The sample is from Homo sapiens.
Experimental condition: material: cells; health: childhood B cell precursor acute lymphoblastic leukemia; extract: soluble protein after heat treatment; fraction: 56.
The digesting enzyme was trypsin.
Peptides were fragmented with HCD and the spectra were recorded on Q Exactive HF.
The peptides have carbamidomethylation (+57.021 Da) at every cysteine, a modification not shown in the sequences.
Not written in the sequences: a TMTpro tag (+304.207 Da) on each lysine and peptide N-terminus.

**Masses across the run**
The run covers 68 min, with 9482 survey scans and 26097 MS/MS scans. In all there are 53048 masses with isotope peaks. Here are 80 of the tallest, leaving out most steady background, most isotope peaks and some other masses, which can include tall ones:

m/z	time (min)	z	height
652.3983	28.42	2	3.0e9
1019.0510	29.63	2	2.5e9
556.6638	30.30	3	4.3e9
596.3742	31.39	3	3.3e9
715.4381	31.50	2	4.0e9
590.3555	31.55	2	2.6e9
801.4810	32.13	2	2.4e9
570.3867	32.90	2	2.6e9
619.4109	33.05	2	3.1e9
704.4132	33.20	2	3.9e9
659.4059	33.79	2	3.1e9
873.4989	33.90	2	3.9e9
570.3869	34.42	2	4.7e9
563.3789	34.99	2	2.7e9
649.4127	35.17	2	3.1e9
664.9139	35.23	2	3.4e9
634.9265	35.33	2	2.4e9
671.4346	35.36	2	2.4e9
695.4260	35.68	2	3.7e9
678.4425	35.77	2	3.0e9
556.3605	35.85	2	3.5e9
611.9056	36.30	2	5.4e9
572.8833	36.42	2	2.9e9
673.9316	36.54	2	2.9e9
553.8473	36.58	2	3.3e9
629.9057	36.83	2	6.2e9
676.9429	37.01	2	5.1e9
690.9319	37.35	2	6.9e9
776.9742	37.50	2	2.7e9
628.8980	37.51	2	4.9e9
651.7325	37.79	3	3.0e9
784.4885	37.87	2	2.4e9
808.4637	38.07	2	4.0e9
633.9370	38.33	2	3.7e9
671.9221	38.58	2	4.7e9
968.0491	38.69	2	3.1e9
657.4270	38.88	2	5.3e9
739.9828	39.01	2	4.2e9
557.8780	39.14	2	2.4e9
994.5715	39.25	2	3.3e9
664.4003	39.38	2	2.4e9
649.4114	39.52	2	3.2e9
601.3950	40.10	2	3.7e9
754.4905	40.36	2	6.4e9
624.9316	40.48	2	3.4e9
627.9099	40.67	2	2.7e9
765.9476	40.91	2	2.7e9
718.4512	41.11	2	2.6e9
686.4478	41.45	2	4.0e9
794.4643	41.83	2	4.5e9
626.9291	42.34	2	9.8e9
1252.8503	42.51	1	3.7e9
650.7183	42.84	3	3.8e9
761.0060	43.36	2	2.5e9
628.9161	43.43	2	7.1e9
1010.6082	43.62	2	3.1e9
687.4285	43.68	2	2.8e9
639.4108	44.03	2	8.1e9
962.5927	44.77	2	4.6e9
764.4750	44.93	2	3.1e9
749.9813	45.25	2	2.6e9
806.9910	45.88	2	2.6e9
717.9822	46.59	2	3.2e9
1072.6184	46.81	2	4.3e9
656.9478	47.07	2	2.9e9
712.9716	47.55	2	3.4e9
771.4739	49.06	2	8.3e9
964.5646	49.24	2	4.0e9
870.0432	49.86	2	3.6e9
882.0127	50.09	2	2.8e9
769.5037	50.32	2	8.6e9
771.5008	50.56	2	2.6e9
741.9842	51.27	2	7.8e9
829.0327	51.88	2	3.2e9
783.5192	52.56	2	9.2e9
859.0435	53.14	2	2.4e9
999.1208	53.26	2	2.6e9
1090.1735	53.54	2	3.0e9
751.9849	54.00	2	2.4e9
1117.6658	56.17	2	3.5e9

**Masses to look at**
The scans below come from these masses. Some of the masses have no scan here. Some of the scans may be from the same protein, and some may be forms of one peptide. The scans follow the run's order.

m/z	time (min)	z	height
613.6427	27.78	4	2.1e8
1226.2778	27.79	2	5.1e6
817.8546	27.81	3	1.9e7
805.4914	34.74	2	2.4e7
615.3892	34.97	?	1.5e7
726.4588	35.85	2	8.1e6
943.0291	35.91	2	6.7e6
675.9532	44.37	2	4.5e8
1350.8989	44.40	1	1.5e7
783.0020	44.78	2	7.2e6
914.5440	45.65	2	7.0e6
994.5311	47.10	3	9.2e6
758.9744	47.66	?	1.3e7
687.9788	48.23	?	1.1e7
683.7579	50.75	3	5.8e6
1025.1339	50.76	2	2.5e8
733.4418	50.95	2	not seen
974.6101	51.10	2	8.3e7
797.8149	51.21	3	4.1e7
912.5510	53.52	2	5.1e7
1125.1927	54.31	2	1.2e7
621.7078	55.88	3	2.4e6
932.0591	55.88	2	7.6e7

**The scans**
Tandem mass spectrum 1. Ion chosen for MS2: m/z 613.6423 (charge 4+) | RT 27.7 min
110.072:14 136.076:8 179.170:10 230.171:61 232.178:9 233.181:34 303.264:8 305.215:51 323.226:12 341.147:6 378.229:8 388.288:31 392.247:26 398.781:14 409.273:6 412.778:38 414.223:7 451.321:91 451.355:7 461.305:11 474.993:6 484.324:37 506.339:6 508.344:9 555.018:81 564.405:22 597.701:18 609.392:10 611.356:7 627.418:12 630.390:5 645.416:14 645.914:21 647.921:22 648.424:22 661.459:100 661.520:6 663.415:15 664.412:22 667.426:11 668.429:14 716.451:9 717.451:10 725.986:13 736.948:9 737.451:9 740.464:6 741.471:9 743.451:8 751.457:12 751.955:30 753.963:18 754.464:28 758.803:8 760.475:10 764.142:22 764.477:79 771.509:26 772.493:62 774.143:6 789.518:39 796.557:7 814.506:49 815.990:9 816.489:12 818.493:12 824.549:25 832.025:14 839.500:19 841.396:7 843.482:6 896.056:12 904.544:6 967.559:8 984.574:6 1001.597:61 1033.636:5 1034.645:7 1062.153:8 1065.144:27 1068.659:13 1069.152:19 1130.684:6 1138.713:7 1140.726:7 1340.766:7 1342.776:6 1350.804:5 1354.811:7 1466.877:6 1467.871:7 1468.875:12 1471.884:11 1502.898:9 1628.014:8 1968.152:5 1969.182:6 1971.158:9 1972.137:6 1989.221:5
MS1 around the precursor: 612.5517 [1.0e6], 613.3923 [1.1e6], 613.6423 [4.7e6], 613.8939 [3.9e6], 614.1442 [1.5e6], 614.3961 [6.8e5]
Hits:
1. SKPPKPDQPLK (99%)
Fragment annotation: 661.459 = y_3 | 451.321 = y_1 | 555.018 = b_7+++ | 772.493 = y_4-NH3 | 1001.597 = y_6 | 305.215 = whole tag | 814.506 = y_9++ | 789.518 = y_4 | 412.778 = b_2++ | 484.324 = b_5+++ | 392.247 = b_1 | 771.509 = y_4-H2O | 824.549 = b_2 | 564.405 = y_2 | 839.500 = internal PPKPD | 597.701 = b_8+++ | 832.025 = b_7++ | 725.986 = b_5++ | 896.056 = b_8++ | 627.418 = internal KPP | 461.305 = b_3++ | 717.451 = y_7++ | 1628.014 = y_9 | 967.559 = internal PPKPDQ | 796.557 = a_2 | 904.544 = y_5 | 341.147 = internal PDQ | 984.574 = y_6-NH3

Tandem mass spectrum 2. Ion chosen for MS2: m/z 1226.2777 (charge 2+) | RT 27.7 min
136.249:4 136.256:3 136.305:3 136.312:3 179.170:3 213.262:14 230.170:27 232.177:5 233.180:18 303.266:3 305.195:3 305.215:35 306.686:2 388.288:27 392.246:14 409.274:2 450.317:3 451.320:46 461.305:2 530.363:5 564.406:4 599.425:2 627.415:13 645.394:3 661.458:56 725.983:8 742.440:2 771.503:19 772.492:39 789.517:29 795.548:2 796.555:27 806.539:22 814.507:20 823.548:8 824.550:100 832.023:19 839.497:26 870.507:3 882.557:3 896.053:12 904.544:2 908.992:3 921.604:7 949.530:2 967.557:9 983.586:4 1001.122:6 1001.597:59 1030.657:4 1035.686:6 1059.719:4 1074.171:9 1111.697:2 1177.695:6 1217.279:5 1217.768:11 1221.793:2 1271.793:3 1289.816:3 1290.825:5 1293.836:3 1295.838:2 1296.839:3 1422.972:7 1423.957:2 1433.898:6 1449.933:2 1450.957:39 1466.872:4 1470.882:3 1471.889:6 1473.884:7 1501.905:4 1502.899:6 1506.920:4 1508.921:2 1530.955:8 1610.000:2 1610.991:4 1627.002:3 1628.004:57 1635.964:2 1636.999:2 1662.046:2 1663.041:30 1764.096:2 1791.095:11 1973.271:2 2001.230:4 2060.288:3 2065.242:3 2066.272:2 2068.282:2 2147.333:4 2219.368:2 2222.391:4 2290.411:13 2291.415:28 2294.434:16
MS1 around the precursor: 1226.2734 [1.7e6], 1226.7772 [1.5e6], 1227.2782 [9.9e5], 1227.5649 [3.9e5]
The same neutral mass as scan 1, in a different charge state and at about the same time. The peaks in common include that scan's y_1, y_2, y_3, y_4, y_5, y_6, y_9 and y_9++.
Hits:
1. SKPPKPDQPLK (99%)
Fragment annotation: 824.550 = b_2 | 1001.597 = y_6 | 1628.004 = y_9 | 661.458 = y_3 | 451.320 = y_1 | 1450.957 = b_5 | 772.492 = y_4-NH3 | 305.215 = whole tag | 1663.041 = b_7 | 789.517 = y_4 | 796.555 = a_2 | 839.497 = internal PPKPD | 806.539 = b_2-H2O | 814.507 = y_9++ | 771.503 = y_4-H2O | 832.023 = b_7++ | 392.246 = b_1 | 627.415 = internal KPP | 896.053 = b_8++ | 1791.095 = b_8 | 1217.768 = p-NH3++ | 967.557 = internal PPKPDQ | 725.983 = b_5++ | 1530.955 = y_8 | 1422.972 = a_5 | 921.604 = b_3 | 1001.122 = b_10++ | 1433.898 = y_7 | 1217.279 = p-H2O++ | 530.363 = internal KP | 564.406 = y_2 | 1030.657 = y_10++ | 2001.230 = b_10 | 1610.991 = y_9-NH3 | 983.586 = y_6-H2O | 1059.719 = internal KPPK | 645.394 = internal KPD | 870.507 = internal PKPDQ | 742.440 = internal PKPD | 1610.000 = y_9-H2O | 904.544 = y_5

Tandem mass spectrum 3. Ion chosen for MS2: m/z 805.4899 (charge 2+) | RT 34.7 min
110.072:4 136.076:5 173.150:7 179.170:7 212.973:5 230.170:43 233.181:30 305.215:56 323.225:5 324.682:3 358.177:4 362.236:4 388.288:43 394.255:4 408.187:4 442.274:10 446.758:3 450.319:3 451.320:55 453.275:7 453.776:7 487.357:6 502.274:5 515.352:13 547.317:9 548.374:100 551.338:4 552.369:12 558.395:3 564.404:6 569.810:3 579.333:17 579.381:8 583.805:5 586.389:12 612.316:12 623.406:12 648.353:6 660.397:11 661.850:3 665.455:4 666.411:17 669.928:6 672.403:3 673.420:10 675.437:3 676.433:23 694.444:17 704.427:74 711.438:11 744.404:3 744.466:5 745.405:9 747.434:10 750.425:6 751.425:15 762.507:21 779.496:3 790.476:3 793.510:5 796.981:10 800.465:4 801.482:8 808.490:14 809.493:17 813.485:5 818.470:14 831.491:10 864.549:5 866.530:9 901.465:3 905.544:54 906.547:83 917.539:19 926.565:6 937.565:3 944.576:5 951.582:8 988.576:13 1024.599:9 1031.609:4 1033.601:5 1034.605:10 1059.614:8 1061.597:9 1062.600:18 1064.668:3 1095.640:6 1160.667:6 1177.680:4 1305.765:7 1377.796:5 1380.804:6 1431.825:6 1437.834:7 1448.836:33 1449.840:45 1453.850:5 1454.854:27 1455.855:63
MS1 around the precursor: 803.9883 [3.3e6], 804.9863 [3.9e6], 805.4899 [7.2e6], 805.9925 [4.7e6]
Hits:
1. PLASASISQK (90%)
Fragment annotation: 305.215 = whole tag | 451.320 = y_1 | 666.411 = y_3 | 515.352 = b_2 | 586.389 = b_3 | 796.981 = p-NH3++ | 831.491 = b_6 | 673.420 = b_4 | 1024.599 = y_7 | 866.530 = y_5 | 579.381 = y_2 | 487.357 = a_2 | 1095.640 = y_8 | 926.565 = b_7-H2O | 944.576 = b_7 | 744.466 = b_5 | 813.485 = b_6-H2O | 1031.609 = b_8 | 937.565 = y_6 | 779.496 = y_4 | 558.395 = a_3

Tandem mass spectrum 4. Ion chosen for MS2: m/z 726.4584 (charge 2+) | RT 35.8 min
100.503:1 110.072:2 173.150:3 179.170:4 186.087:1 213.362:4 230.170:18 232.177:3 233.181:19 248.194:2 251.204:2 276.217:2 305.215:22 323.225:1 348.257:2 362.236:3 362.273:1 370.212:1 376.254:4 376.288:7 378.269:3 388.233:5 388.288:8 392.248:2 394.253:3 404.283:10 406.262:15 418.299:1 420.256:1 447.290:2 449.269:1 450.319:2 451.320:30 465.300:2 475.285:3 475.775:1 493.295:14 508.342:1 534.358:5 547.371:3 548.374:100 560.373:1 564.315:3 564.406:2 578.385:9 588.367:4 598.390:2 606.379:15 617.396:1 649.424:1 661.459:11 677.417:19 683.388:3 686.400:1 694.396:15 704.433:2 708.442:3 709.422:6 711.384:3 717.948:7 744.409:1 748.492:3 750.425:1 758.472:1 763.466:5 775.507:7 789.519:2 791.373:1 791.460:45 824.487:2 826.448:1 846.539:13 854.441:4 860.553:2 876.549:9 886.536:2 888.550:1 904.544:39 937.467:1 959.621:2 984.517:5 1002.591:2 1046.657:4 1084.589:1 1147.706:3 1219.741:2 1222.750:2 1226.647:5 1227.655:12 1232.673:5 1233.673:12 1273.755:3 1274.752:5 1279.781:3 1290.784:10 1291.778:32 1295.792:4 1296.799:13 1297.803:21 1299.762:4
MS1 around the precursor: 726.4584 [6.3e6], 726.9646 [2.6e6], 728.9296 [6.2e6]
Hits:
1. TSIANLPK (99%)
Fragment annotation: 548.374 = y_2 | 791.460 = b_5 | 904.544 = b_6 | 451.320 = y_1 | 305.215 = whole tag | 677.417 = b_4 | 606.379 = b_3 | 406.262 = b_1 | 493.295 = b_2 | 846.539 = y_5 | 661.459 = y_3 | 876.549 = a_6 | 578.385 = a_3 | 775.507 = y_4 | 717.948 = p-NH3++ | 763.466 = a_5 | 588.367 = b_3-H2O | 1046.657 = y_7 | 475.285 = b_2-H2O | 378.269 = a_1 | 959.621 = y_6 | 886.536 = b_6-H2O | 465.300 = a_2 | 649.424 = a_4 | 758.472 = y_4-NH3 | 186.087 = internal AN

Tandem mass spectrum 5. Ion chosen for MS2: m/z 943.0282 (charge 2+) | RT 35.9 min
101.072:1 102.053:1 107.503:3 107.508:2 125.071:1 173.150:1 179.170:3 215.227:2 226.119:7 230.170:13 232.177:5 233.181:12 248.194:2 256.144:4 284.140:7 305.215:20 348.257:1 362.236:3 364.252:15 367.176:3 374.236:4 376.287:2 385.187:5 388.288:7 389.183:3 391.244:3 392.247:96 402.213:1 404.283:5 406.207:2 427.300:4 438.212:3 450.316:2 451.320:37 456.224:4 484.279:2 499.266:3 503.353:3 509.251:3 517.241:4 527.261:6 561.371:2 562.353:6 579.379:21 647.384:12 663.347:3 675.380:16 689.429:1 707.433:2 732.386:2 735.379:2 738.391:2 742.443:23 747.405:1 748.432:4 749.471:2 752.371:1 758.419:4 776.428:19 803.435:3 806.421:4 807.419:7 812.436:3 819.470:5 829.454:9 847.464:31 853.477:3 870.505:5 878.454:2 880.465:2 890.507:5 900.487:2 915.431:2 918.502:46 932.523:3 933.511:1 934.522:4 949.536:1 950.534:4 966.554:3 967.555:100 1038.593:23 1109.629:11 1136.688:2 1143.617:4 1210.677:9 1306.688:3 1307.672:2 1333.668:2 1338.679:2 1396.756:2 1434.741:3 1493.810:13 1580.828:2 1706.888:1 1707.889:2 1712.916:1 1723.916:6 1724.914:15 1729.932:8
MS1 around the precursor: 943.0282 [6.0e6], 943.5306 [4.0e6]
Hits:
1. SPWTAAPQYQK (99%)
Fragment annotation: 967.555 = y_5 | 392.247 = b_1 | 918.502 = b_6 | 451.320 = y_1 | 847.464 = b_5 | 742.443 = y_3 | 1038.593 = y_6 | 579.379 = y_2 | 305.215 = whole tag | 776.428 = b_4 | 675.380 = b_3 | 364.252 = a_1 | 1493.810 = y_10 | 647.384 = a_3 | 1109.629 = y_7 | 1210.677 = y_8 | 829.454 = b_5-H2O | 226.119 = internal PQ | 284.140 = internal PW | 527.261 = internal PWTAA | 562.353 = y_2-NH3 | 385.187 = internal PWT | 890.507 = a_6 | 819.470 = a_5 | 870.505 = y_4 | 950.534 = y_5-NH3 | 256.144 = internal PW-CO | 456.224 = internal PWTA | 748.432 = a_4 | 517.241 = internal PQYQ | 934.522 = p-NH3++ | 758.419 = b_4-H2O | 1143.617 = b_8 | 389.183 = internal PQY | 367.176 = internal PWT-H2O | 1306.688 = b_9 | 1434.741 = b_10 | 853.477 = y_4-NH3 | 561.371 = y_2-H2O | 1396.756 = y_9 | 900.487 = b_6-H2O | 484.279 = y_5++ | 747.405 = y_10++ | 101.072 = Imm-Q

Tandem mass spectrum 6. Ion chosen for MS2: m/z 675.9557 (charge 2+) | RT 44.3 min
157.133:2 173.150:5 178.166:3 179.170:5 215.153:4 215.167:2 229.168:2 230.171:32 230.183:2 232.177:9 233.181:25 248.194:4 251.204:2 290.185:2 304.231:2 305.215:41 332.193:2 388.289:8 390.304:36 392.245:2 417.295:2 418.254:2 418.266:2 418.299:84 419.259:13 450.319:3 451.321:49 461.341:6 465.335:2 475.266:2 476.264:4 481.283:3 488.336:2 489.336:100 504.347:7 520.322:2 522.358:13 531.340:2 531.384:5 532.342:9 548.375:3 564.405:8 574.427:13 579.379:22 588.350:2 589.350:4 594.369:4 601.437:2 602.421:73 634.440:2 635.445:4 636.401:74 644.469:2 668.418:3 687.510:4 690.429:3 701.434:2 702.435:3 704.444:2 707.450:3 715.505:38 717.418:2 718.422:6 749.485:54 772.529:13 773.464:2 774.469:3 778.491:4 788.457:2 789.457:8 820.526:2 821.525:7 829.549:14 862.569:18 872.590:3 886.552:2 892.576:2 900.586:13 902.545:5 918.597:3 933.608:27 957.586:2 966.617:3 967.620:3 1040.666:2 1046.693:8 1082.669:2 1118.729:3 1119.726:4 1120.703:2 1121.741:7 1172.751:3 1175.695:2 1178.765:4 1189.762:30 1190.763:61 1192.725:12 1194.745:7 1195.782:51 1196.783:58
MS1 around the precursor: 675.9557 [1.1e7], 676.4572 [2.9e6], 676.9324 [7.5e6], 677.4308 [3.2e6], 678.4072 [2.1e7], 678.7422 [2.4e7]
Hits:
1. LAILGGAK (99%)
Fragment annotation: 489.336 = b_2 | 418.299 = b_1 | 636.401 = y_4 | 602.421 = b_3 | 749.485 = y_5 | 451.321 = y_1 | 305.215 = whole tag | 715.505 = b_4 | 390.304 = a_1 | 933.608 = y_7 | 579.379 = y_3 | 862.569 = y_6 | 829.549 = b_6 | 574.427 = a_3 | 900.586 = b_7 | 772.529 = b_5 | 522.358 = y_2 | 504.347 = y_2-H2O | 461.341 = a_2 | 687.510 = a_4 | 872.590 = a_7

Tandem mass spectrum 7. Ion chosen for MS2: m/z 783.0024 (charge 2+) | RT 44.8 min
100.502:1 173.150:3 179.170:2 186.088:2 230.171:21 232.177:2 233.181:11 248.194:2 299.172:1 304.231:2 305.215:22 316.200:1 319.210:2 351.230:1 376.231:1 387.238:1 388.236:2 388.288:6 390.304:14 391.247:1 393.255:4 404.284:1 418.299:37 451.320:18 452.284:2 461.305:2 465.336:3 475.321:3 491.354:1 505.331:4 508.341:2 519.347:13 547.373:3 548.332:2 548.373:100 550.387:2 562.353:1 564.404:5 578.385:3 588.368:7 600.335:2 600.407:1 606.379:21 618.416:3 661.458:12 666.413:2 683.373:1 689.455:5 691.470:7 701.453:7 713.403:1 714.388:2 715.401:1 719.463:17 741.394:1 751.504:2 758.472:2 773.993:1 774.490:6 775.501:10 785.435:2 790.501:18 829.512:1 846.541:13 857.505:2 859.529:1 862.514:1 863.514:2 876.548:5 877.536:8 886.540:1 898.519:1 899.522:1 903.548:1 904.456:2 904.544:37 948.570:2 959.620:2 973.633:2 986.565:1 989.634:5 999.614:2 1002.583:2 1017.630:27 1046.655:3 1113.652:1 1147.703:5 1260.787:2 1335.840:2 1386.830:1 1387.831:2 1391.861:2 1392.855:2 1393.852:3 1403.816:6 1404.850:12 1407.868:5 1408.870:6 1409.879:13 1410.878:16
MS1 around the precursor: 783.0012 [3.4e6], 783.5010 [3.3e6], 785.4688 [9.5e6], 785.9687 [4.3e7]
Relative to scan 4, the neutral mass is about 113.09 Da heavier. The peaks in common include scan 4's y_1, y_2, y_3, y_4, y_5, y_6 and y_7. Moved by the same mass: that scan's b_1 to 519.347 (b_2 here), b_2 to 606.379 (b_3 here), b_3 to 719.463 (b_4 here), b_4 to 790.501 (b_5 here), b_5 to 904.544 (b_6 here).
Hits:
1. LTSIANLPK (99%)
Fragment annotation: 548.373 = y_2 | 418.299 = b_1 | 904.544 = b_6 | 1017.630 = b_7 | 305.215 = whole tag | 606.379 = b_3 | 790.501 = b_5 | 451.320 = y_1 | 719.463 = b_4 | 390.304 = a_1 | 519.347 = b_2 | 846.541 = y_5 | 661.458 = y_3 | 775.501 = y_4 | 691.470 = a_4 | 588.368 = b_3-H2O | 701.453 = b_4-H2O | 774.490 = p-NH3++ | 989.634 = a_7 | 1147.703 = y_8 | 876.548 = a_6 | 1046.655 = y_7 | 578.385 = a_3 | 959.620 = y_6 | 999.614 = b_7-H2O | 186.088 = internal AN | 758.472 = y_4-NH3 | 829.512 = y_5-NH3 | 886.540 = b_6-H2O | 299.172 = internal IAN | 773.993 = p-H2O++ | 491.354 = a_2

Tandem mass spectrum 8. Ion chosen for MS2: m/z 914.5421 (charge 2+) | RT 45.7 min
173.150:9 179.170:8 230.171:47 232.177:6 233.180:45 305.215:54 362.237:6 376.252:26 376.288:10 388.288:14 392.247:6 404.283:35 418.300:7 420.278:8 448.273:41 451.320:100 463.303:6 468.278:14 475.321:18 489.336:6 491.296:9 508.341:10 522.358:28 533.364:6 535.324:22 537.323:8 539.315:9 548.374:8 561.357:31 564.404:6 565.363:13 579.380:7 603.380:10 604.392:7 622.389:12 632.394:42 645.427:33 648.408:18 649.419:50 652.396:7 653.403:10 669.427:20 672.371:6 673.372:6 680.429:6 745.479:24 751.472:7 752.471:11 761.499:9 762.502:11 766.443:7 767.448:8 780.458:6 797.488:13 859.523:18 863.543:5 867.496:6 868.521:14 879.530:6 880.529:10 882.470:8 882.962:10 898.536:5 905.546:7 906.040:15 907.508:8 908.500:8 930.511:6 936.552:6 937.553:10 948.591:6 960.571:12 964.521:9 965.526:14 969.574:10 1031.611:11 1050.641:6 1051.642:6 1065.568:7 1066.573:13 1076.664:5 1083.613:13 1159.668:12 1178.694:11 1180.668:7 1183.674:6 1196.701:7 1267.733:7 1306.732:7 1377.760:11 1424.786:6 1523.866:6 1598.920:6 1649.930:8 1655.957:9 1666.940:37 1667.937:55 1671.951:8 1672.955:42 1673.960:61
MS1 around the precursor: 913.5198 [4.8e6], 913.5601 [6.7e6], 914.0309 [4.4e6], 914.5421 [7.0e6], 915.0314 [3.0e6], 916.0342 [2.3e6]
Hits:
1. E[+14.0157]LALNTAQFAK (90%)
Fragment annotation: 451.320 = y_1 | 305.215 = whole tag | 632.394 = b_3 | 448.273 = b_1 | 561.357 = b_2 | 522.358 = y_2 | 745.479 = b_4 | 669.427 = y_3 | 859.523 = b_5 | 906.040 = p-NH3++ | 868.521 = y_5 | 1083.613 = y_7 | 797.488 = y_4 | 960.571 = b_6 | 1159.668 = b_8 | 1178.694 = y_8-H2O | 1377.760 = b_10 | 1031.611 = b_7 | 969.574 = y_6 | 420.278 = a_1 | 1196.701 = y_8 | 1267.733 = y_9 | 1306.732 = b_9 | 652.396 = y_3-NH3 | 905.546 = p-H2O++ | 780.458 = y_4-NH3 | 533.364 = a_2

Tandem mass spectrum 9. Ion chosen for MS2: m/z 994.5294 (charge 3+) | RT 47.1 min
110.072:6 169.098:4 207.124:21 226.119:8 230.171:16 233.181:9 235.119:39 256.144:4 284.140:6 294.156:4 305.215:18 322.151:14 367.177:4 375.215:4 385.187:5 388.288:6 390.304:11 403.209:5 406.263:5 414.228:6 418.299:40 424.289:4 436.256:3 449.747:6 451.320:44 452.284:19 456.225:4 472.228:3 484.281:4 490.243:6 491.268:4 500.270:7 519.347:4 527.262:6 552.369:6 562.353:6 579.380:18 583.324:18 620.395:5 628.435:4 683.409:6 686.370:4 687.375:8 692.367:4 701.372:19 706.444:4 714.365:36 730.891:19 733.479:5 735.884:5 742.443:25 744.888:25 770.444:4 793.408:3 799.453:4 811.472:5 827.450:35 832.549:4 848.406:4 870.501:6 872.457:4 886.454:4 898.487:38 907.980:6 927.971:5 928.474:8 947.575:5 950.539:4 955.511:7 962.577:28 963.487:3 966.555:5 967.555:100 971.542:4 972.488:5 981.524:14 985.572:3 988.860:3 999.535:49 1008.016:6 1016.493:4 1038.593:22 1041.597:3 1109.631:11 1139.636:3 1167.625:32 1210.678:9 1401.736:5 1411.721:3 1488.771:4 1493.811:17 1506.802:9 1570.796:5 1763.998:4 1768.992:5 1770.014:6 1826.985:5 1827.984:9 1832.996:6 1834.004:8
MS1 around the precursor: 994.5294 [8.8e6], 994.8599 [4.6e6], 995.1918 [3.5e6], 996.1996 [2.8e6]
Against scan 5, this peptide measures about 1096.52 Da heavier. Recurring here: scan 5's y_3, y_4, y_5, y_5++, y_6, y_7, y_8 and y_10. Moved by the same mass: scan 5's b_1 to 1488.771 (b_11 here).
Hits:
1. FMMIATPAPHSPWTAAPQYQK (99%)
Fragment annotation: 967.555 = y_5 | 999.535 = b_6 | 451.320 = y_1 | 235.119 = internal PH | 898.487 = b_5 | 714.365 = b_3 | 827.450 = b_4 | 1167.625 = b_8 | 744.888 = b_11++ | 742.443 = y_3 | 1038.593 = y_6 | 207.124 = internal PH-CO | 701.372 = b_10++ | 452.284 = b_1 | 583.324 = b_2 | 305.215 = whole tag | 579.380 = y_2 | 1493.811 = y_10 | 322.151 = internal PHS | 981.524 = b_6-H2O | 1109.631 = y_7 | 1210.678 = y_8 | 226.119 = internal PQ | 928.474 = b_14-H2O++ iso1 | 562.353 = y_2-NH3 | 870.501 = y_4 | 1008.016 = b_16++ | 284.140 = internal PW | 490.243 = internal PAPHS | 527.262 = internal PWTAA | 907.980 = y_13++ | 110.072 = Imm-H | 927.971 = b_14-H2O++ | 403.209 = internal PAPH | 385.187 = internal PWT | 735.884 = b_11-H2O++ | 1401.736 = b_10 | 424.289 = a_1 | 484.281 = y_5++ | 256.144 = internal PW-CO | 692.367 = b_10-H2O++ | 799.453 = a_4 | 456.225 = internal PWTA | 169.098 = internal PA | 971.542 = a_6 | 1488.771 = b_11 | 686.370 = a_3 | 367.177 = internal PWT-H2O | 886.454 = b_13++ | 1139.636 = a_8 | 988.860 = p-NH3+++ | 963.487 = b_15-H2O++ | 793.408 = b_12++

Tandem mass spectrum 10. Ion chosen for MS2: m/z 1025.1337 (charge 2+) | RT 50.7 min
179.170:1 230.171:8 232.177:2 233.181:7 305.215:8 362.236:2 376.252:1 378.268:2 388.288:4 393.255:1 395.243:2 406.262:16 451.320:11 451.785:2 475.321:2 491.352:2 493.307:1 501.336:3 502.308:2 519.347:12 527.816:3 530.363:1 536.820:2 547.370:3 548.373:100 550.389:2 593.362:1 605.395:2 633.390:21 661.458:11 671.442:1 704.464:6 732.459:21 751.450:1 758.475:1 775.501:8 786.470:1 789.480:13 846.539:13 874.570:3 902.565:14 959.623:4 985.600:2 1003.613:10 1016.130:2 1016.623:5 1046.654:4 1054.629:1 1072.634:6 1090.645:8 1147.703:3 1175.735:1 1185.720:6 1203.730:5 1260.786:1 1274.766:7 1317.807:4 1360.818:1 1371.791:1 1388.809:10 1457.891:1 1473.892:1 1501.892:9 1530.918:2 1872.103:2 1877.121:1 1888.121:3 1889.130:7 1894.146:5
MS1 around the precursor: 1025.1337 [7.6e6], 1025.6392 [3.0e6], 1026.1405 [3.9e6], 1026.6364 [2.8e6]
Compared with scan 7, this peptide measures about 484.26 Da heavier. Shared peaks include that scan's y_1, y_2, y_3, y_4, y_5, y_6, y_7 and y_8. Shifted by that mass: scan 7's b_1 to 902.565 (b_6 here), b_2 to 1003.613 (b_7 here), b_3 to 1090.645 (b_8 here), b_4 to 1203.730 (b_9 here), b_5 to 1274.766 (b_10 here).
Hits:
1. TINVGLTSIANLPK (99%)
Fragment annotation: 548.373 = y_2 | 633.390 = b_3 | 732.459 = b_4 | 406.262 = b_1 | 902.565 = b_6 | 789.480 = b_5 | 846.539 = y_5 | 519.347 = b_2 | 451.320 = y_1 | 661.458 = y_3 | 1388.809 = b_11 | 1003.613 = b_7 | 1501.892 = b_12 | 305.215 = whole tag | 775.501 = y_4 | 1090.645 = b_8 | 1274.766 = b_10 | 704.464 = a_4 | 1072.634 = b_8-H2O | 1185.720 = b_9-H2O | 1016.623 = p-NH3++ | 1203.730 = b_9 | 1317.807 = y_10 | 1046.654 = y_7 | 959.623 = y_6 | 1147.703 = y_8 | 874.570 = a_6 | 501.336 = b_2-H2O | 491.352 = a_2 | 605.395 = a_3 | 378.268 = a_1 | 1016.130 = p-H2O++ | 1530.918 = y_12 | 985.600 = b_7-H2O | 1175.735 = a_9 | 1360.818 = a_11 | 1473.892 = a_12 | 1371.791 = b_11-NH3 | 758.475 = y_4-NH3 | 1260.786 = y_9 | 530.363 = y_2-H2O

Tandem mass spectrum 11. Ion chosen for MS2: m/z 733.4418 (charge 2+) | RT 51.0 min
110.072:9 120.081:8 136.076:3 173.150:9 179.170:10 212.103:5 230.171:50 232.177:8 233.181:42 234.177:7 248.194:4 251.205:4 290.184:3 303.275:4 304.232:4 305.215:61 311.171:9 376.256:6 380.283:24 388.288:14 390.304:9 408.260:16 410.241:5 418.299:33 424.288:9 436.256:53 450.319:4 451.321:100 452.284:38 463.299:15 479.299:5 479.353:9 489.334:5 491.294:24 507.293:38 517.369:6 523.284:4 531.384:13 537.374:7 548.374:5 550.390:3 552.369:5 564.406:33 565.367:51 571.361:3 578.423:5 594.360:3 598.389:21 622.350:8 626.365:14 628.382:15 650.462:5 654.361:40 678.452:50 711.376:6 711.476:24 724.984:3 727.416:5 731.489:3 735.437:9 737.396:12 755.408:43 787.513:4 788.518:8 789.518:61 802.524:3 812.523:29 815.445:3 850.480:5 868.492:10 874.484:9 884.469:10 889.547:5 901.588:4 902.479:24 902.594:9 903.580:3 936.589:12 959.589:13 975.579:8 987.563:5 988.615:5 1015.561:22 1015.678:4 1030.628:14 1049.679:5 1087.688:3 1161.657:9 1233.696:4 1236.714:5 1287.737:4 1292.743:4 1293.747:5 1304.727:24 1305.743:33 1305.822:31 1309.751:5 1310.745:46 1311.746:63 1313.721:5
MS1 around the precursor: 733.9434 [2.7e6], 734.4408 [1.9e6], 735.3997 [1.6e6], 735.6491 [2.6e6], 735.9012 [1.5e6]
Hits:
1. MAFTFLK (99%)
Fragment annotation: 451.321 = y_1 | 305.215 = whole tag | 436.256 = b_1 | 755.408 = b_4 | 654.361 = b_3 | 507.293 = b_2 | 564.406 = y_2 | 812.523 = y_4 | 902.479 = b_5 | 711.476 = y_3 | 1015.561 = b_6 | 408.260 = a_1 | 1030.628 = y_6 | 626.365 = a_3 | 959.589 = y_5 | 737.396 = b_4-H2O | 884.469 = b_5-H2O | 874.484 = a_5 | 120.081 = Imm-F | 987.563 = a_6 | 479.299 = a_2 | 727.416 = a_4

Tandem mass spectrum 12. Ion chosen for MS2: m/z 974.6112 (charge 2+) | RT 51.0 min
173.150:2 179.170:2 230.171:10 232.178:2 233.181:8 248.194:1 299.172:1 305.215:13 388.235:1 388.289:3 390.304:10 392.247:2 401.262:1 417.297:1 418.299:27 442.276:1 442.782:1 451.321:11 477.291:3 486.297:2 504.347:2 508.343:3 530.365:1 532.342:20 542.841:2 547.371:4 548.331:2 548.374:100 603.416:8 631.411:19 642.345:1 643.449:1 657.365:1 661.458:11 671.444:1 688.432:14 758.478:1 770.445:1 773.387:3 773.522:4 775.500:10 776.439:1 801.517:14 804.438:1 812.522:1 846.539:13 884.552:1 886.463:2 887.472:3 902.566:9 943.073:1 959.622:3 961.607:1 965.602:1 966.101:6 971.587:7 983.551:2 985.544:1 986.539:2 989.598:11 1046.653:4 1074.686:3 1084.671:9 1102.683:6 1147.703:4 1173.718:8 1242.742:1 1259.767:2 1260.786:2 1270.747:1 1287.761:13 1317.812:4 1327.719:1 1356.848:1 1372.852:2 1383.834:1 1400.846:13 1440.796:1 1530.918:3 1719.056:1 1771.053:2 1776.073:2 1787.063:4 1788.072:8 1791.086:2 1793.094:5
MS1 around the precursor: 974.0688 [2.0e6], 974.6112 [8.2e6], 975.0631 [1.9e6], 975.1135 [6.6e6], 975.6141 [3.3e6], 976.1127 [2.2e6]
Against scan 10, this peptide measures about 101.04 Da lighter. Recurring here: that scan's y_4, y_5, y_6, y_7, y_8, y_9, y_10 and y_12. Shifted by that mass: scan 10's b_2 to 418.299 (b_1 here), b_3 to 532.342 (b_2 here), b_4 to 631.411 (b_3 here), b_5 to 688.432 (b_4 here), b_6 to 801.517 (b_5 here).
Hits:
1. INVGLTSIANLPK (99%)
Fragment annotation: 548.374 = y_2 | 418.299 = b_1 | 532.342 = b_2 | 631.411 = b_3 | 688.432 = b_4 | 801.517 = b_5 | 846.539 = y_5 | 305.215 = whole tag | 1287.761 = b_10 | 1400.846 = b_11 | 661.458 = y_3 | 451.321 = y_1 | 989.598 = b_7 | 390.304 = a_1 | 775.500 = y_4 | 902.566 = b_6 | 1084.671 = b_8-H2O | 1173.718 = b_9 | 603.416 = a_3 | 971.587 = b_7-H2O | 966.101 = p-NH3++ | 1102.683 = b_8 | 1046.653 = y_7 | 1147.703 = y_8 | 1317.812 = y_10 | 773.522 = a_5 | 959.622 = y_6 | 1530.918 = y_12 | 1074.686 = a_8 | 1260.786 = y_9 | 1259.767 = a_10 | 1372.852 = a_11 | 504.347 = a_2 | 884.552 = b_6-H2O | 758.478 = y_4-NH3 | 961.607 = a_7 | 643.449 = y_3-H2O | 530.365 = y_2-H2O | 299.172 = internal IAN | 965.602 = p-H2O++

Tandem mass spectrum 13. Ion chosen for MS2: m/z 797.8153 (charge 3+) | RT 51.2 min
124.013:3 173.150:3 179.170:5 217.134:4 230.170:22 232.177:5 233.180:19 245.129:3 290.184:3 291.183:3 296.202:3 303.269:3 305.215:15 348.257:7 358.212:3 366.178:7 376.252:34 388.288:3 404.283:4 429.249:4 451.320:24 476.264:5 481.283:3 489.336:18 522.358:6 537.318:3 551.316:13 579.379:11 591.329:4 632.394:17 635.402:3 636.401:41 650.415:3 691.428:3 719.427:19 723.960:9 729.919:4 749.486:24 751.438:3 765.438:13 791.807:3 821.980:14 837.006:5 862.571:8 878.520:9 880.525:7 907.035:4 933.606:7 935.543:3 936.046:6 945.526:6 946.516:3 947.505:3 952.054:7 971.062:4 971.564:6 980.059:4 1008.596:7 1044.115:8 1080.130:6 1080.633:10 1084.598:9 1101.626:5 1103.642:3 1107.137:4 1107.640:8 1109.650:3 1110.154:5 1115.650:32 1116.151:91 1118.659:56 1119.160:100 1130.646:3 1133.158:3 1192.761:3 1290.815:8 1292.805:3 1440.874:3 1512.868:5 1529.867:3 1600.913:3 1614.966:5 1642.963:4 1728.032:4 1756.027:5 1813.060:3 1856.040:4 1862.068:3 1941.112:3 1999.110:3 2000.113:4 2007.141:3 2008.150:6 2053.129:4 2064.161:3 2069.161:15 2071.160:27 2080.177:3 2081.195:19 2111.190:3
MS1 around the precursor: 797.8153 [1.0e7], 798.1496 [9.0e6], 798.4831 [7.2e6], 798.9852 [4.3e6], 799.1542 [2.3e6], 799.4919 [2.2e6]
Compared with scan 6, the neutral mass is about 1040.53 Da heavier. Shared peaks include that scan's y_1, y_2, y_3, y_4, y_5, y_6 and y_7. Moved by the same mass: scan 6's b_2 to 1529.867 (b_11 here), b_3 to 1642.963 (b_12 here), b_4 to 1756.027 (b_13 here), b_5 to 1813.060 (b_14 here), b_7 to 1941.112 (b_16 here).
Hits:
1. ALE[+14.0157]SPERPFLAILGGAK (90%)
Fragment annotation: 636.401 = y_4 | 376.252 = b_1 | 749.486 = y_5 | 451.320 = y_1 | 719.427 = b_4 | 489.336 = b_2 | 632.394 = b_3 | 305.215 = whole tag | 821.980 = b_12++ | 765.438 = b_11++ | 551.316 = b_7++ | 579.379 = y_3 | 878.520 = b_13++ | 723.960 = y_11++ | 1084.598 = b_7-NH3 | 862.571 = y_6 | 1290.815 = y_10 | 1008.596 = y_16++ | 933.606 = y_7 | 348.257 = a_1 | 952.054 = y_15++ | 880.525 = y_14++ | 522.358 = y_2 | 971.564 = b_16++ iso1 | 945.526 = b_6 | 936.046 = b_15++ iso1 | 1101.626 = b_7 | 1614.966 = a_12 | 1756.027 = b_13 | 837.006 = y_13++ | 591.329 = b_8-NH3++ | 729.919 = b_10++ | 971.062 = b_16++ | 429.249 = internal PFLA | 1642.963 = b_12 | 1728.032 = a_13 | 907.035 = b_14++ | 935.543 = b_15++ | 791.807 = p-H2O+++ | 1529.867 = b_11 | 1813.060 = b_14 | 691.428 = a_4 | 1941.112 = b_16 | 358.212 = internal PFL

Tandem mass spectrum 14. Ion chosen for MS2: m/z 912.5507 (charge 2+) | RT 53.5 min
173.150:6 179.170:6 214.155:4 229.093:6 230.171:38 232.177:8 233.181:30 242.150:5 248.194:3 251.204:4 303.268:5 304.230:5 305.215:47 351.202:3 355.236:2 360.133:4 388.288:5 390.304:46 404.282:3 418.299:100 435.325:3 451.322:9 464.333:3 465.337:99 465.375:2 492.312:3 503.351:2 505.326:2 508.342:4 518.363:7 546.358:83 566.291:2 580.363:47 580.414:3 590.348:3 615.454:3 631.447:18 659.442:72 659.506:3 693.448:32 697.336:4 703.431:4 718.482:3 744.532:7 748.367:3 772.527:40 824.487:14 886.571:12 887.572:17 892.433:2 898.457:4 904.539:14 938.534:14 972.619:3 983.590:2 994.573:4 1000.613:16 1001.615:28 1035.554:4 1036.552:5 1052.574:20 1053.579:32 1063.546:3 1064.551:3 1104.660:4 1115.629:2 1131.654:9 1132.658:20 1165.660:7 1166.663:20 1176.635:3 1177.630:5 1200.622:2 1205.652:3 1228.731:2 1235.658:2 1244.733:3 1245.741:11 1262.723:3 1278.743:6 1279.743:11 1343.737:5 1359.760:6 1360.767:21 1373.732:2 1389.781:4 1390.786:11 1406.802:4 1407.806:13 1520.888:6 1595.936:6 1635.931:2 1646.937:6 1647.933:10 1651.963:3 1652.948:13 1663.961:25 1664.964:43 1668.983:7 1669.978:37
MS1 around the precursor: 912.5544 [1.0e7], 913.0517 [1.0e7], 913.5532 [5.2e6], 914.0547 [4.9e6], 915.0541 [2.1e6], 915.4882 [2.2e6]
Hits: not identified

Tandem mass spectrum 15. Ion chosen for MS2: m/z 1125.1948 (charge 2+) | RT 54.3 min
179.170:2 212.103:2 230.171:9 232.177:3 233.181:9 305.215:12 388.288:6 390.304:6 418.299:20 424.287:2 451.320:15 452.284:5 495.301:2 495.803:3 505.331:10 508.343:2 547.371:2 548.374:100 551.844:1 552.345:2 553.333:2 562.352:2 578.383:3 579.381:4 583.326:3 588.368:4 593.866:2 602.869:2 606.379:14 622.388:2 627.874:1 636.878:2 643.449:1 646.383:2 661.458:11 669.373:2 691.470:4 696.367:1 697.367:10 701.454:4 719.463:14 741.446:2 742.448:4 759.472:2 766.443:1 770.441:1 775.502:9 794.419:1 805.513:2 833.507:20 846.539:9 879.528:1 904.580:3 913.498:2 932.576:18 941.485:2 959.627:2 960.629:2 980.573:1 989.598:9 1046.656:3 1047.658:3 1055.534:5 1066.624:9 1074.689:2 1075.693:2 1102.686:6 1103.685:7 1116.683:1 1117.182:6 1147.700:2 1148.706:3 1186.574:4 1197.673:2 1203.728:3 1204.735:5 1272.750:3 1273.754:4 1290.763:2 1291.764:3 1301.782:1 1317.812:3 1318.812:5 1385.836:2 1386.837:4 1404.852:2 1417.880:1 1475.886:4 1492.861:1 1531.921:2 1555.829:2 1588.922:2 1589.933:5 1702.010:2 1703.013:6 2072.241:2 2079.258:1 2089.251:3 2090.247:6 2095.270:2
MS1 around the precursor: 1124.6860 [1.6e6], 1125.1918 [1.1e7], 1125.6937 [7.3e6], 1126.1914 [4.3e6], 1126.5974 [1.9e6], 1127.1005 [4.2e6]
Against scan 10, the neutral mass is about 200.12 Da heavier. The peaks in common include scan 10's y_2, y_3, y_4, y_5, y_6, y_7, y_8 and y_10. Shifted by that mass: that scan's b_1 to 606.379 (b_3 here), b_2 to 719.463 (b_4 here), b_3 to 833.507 (b_5 here), b_4 to 932.576 (b_6 here), b_5 to 989.598 (b_7 here).
Hits:
1. LSTINVGLTSIANLPK (99%)
Fragment annotation: 548.374 = y_2 | 418.299 = b_1 | 833.507 = b_5 | 932.576 = b_6 | 451.320 = y_1 | 606.379 = b_3 | 719.463 = b_4 | 305.215 = whole tag | 661.458 = y_3 | 505.331 = b_2 | 846.539 = y_5 | 775.502 = y_4 | 989.598 = b_7 | 1103.685 = b_8 iso1 | 390.304 = a_1 | 1102.686 = b_8 | 1318.812 = y_10 iso1 | 701.454 = b_4-H2O | 588.368 = b_3-H2O | 1273.754 = b_10-H2O iso1 | 691.470 = a_4 | 1317.812 = y_10 | 1047.658 = y_7 iso1 | 904.580 = a_6 | 1203.728 = b_9 | 1291.764 = b_10 iso1 | 1272.750 = b_10-H2O | 578.383 = a_3 | 1046.656 = y_7 | 1385.836 = b_11-H2O | 1147.700 = y_8 | 960.629 = y_6 iso1 | 622.388 = y_9-NH3++ | 1290.763 = b_10 | 1588.922 = b_13 | 1702.010 = b_14 | 805.513 = a_5 | 1075.693 = a_8 iso1 | 959.627 = y_6 | 1074.689 = a_8 | 643.449 = y_3-H2O | 1116.683 = p-NH3++

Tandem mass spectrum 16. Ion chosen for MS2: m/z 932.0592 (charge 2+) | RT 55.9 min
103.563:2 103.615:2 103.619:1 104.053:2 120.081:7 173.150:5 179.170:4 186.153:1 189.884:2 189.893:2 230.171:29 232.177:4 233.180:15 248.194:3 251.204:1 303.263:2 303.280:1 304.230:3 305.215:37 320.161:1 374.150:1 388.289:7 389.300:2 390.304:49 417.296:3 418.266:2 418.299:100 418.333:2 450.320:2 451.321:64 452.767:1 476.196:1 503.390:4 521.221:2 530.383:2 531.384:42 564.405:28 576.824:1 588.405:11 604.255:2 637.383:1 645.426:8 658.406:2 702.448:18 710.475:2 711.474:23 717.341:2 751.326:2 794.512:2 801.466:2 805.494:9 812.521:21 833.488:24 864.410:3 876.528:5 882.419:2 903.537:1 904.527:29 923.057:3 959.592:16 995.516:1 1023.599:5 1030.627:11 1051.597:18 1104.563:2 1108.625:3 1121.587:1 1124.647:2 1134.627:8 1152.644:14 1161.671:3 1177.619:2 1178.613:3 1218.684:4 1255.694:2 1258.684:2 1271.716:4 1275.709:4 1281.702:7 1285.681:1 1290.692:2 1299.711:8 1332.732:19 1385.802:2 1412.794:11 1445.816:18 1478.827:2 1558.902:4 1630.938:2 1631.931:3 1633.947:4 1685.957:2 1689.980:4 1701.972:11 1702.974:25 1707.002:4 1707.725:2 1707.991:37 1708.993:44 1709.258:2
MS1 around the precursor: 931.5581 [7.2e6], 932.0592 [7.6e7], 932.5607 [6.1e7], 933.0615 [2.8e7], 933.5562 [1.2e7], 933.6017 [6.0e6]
Against scan 11, this peptide measures about 397.23 Da heavier. Recurring here: that scan's y_1, y_2, y_3, y_4, y_5 and y_6. Moved by the same mass: scan 11's b_1 to 833.488 (b_6 here), b_2 to 904.527 (b_7 here), b_3 to 1051.597 (b_8 here), b_4 to 1152.644 (b_9 here), b_5 to 1299.711 (b_10 here).
Hits:
1. IIGGGMAFTFLK (99%)
Fragment annotation: 418.299 = b_1 | 451.321 = y_1 | 390.304 = a_1 | 531.384 = b_2 | 305.215 = whole tag | 904.527 = b_7 | 564.405 = y_2 | 833.488 = b_6 | 711.474 = y_3 | 812.521 = y_4 | 1332.732 = y_10 | 1051.597 = b_8 | 1445.816 = y_11 | 702.448 = b_5 | 959.592 = y_5 | 1152.644 = b_9 | 1030.627 = y_6 | 588.405 = b_3 | 1412.794 = b_11 | 805.494 = a_6 | 645.426 = b_4 | 1134.627 = b_9-H2O | 1299.711 = b_10 | 1281.702 = b_10-H2O | 120.081 = Imm-F | 876.528 = a_7 | 1023.599 = a_8 | 1275.709 = y_9 | 1271.716 = a_10 | 1218.684 = y_8 | 503.390 = a_2 | 1161.671 = y_7 | 923.057 = p-H2O++ | 104.053 = Imm-M | 1258.684 = y_9-NH3 | 1124.647 = a_9 | 794.512 = y_4-H2O | 320.161 = internal AFT

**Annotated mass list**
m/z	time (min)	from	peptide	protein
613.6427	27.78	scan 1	SKPPKPDQPLK	EIF4B
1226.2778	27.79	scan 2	SKPPKPDQPLK	EIF4B
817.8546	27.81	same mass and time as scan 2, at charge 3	SKPPKPDQPLK	EIF4B
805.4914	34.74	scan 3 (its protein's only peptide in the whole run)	PLASASISQK	PTPN23 (rests on one peptide)
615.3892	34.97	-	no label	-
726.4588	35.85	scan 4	TSIANLPK	ANP32A (or a close relative)
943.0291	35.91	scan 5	SPWTAAPQYQK	GNS
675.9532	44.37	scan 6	LAILGGAK	PGK1 (or a close relative)
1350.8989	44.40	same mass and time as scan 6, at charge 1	LAILGGAK	PGK1 (or a close relative)
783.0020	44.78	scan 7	LTSIANLPK	ANP32A (or a close relative)
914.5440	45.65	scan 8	E[+14.0157]LALNTAQFAK	SNX1
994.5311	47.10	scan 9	FMMIATPAPHSPWTAAPQYQK	GNS
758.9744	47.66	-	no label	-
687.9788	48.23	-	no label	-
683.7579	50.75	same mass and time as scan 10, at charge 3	TINVGLTSIANLPK	ANP32A
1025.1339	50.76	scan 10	TINVGLTSIANLPK	ANP32A
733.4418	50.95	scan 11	MAFTFLK	PGK1
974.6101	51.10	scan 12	INVGLTSIANLPK	ANP32A
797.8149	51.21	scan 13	ALE[+14.0157]SPERPFLAILGGAK	PGK1
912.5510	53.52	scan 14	no label	-
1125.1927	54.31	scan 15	LSTINVGLTSIANLPK	ANP32A
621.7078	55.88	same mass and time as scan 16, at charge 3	IIGGGMAFTFLK	PGK1
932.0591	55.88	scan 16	IIGGGMAFTFLK	PGK1

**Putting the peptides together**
- Scans 4, 7, 10, 12 and 15: 5 peptides of Acidic leucine-rich nuclear phosphoprotein 32 family member A (ANP32A, P39687). These scans cover residues 47-62 of its 249 residues. 2 of the peptides could also come from a close relative.
- Scans 5 and 9: 2 peptides of N-acetylglucosamine-6-sulfatase (GNS, P15586). These scans cover residues 226-246 of its 552 residues.
- Scans 6, 11, 13 and 16: 4 peptides of Phosphoglycerate kinase 1 (PGK1, P00558). These scans cover residues 200-216 and 235-246 of its 417 residues. 1 of the peptides could also come from a close relative.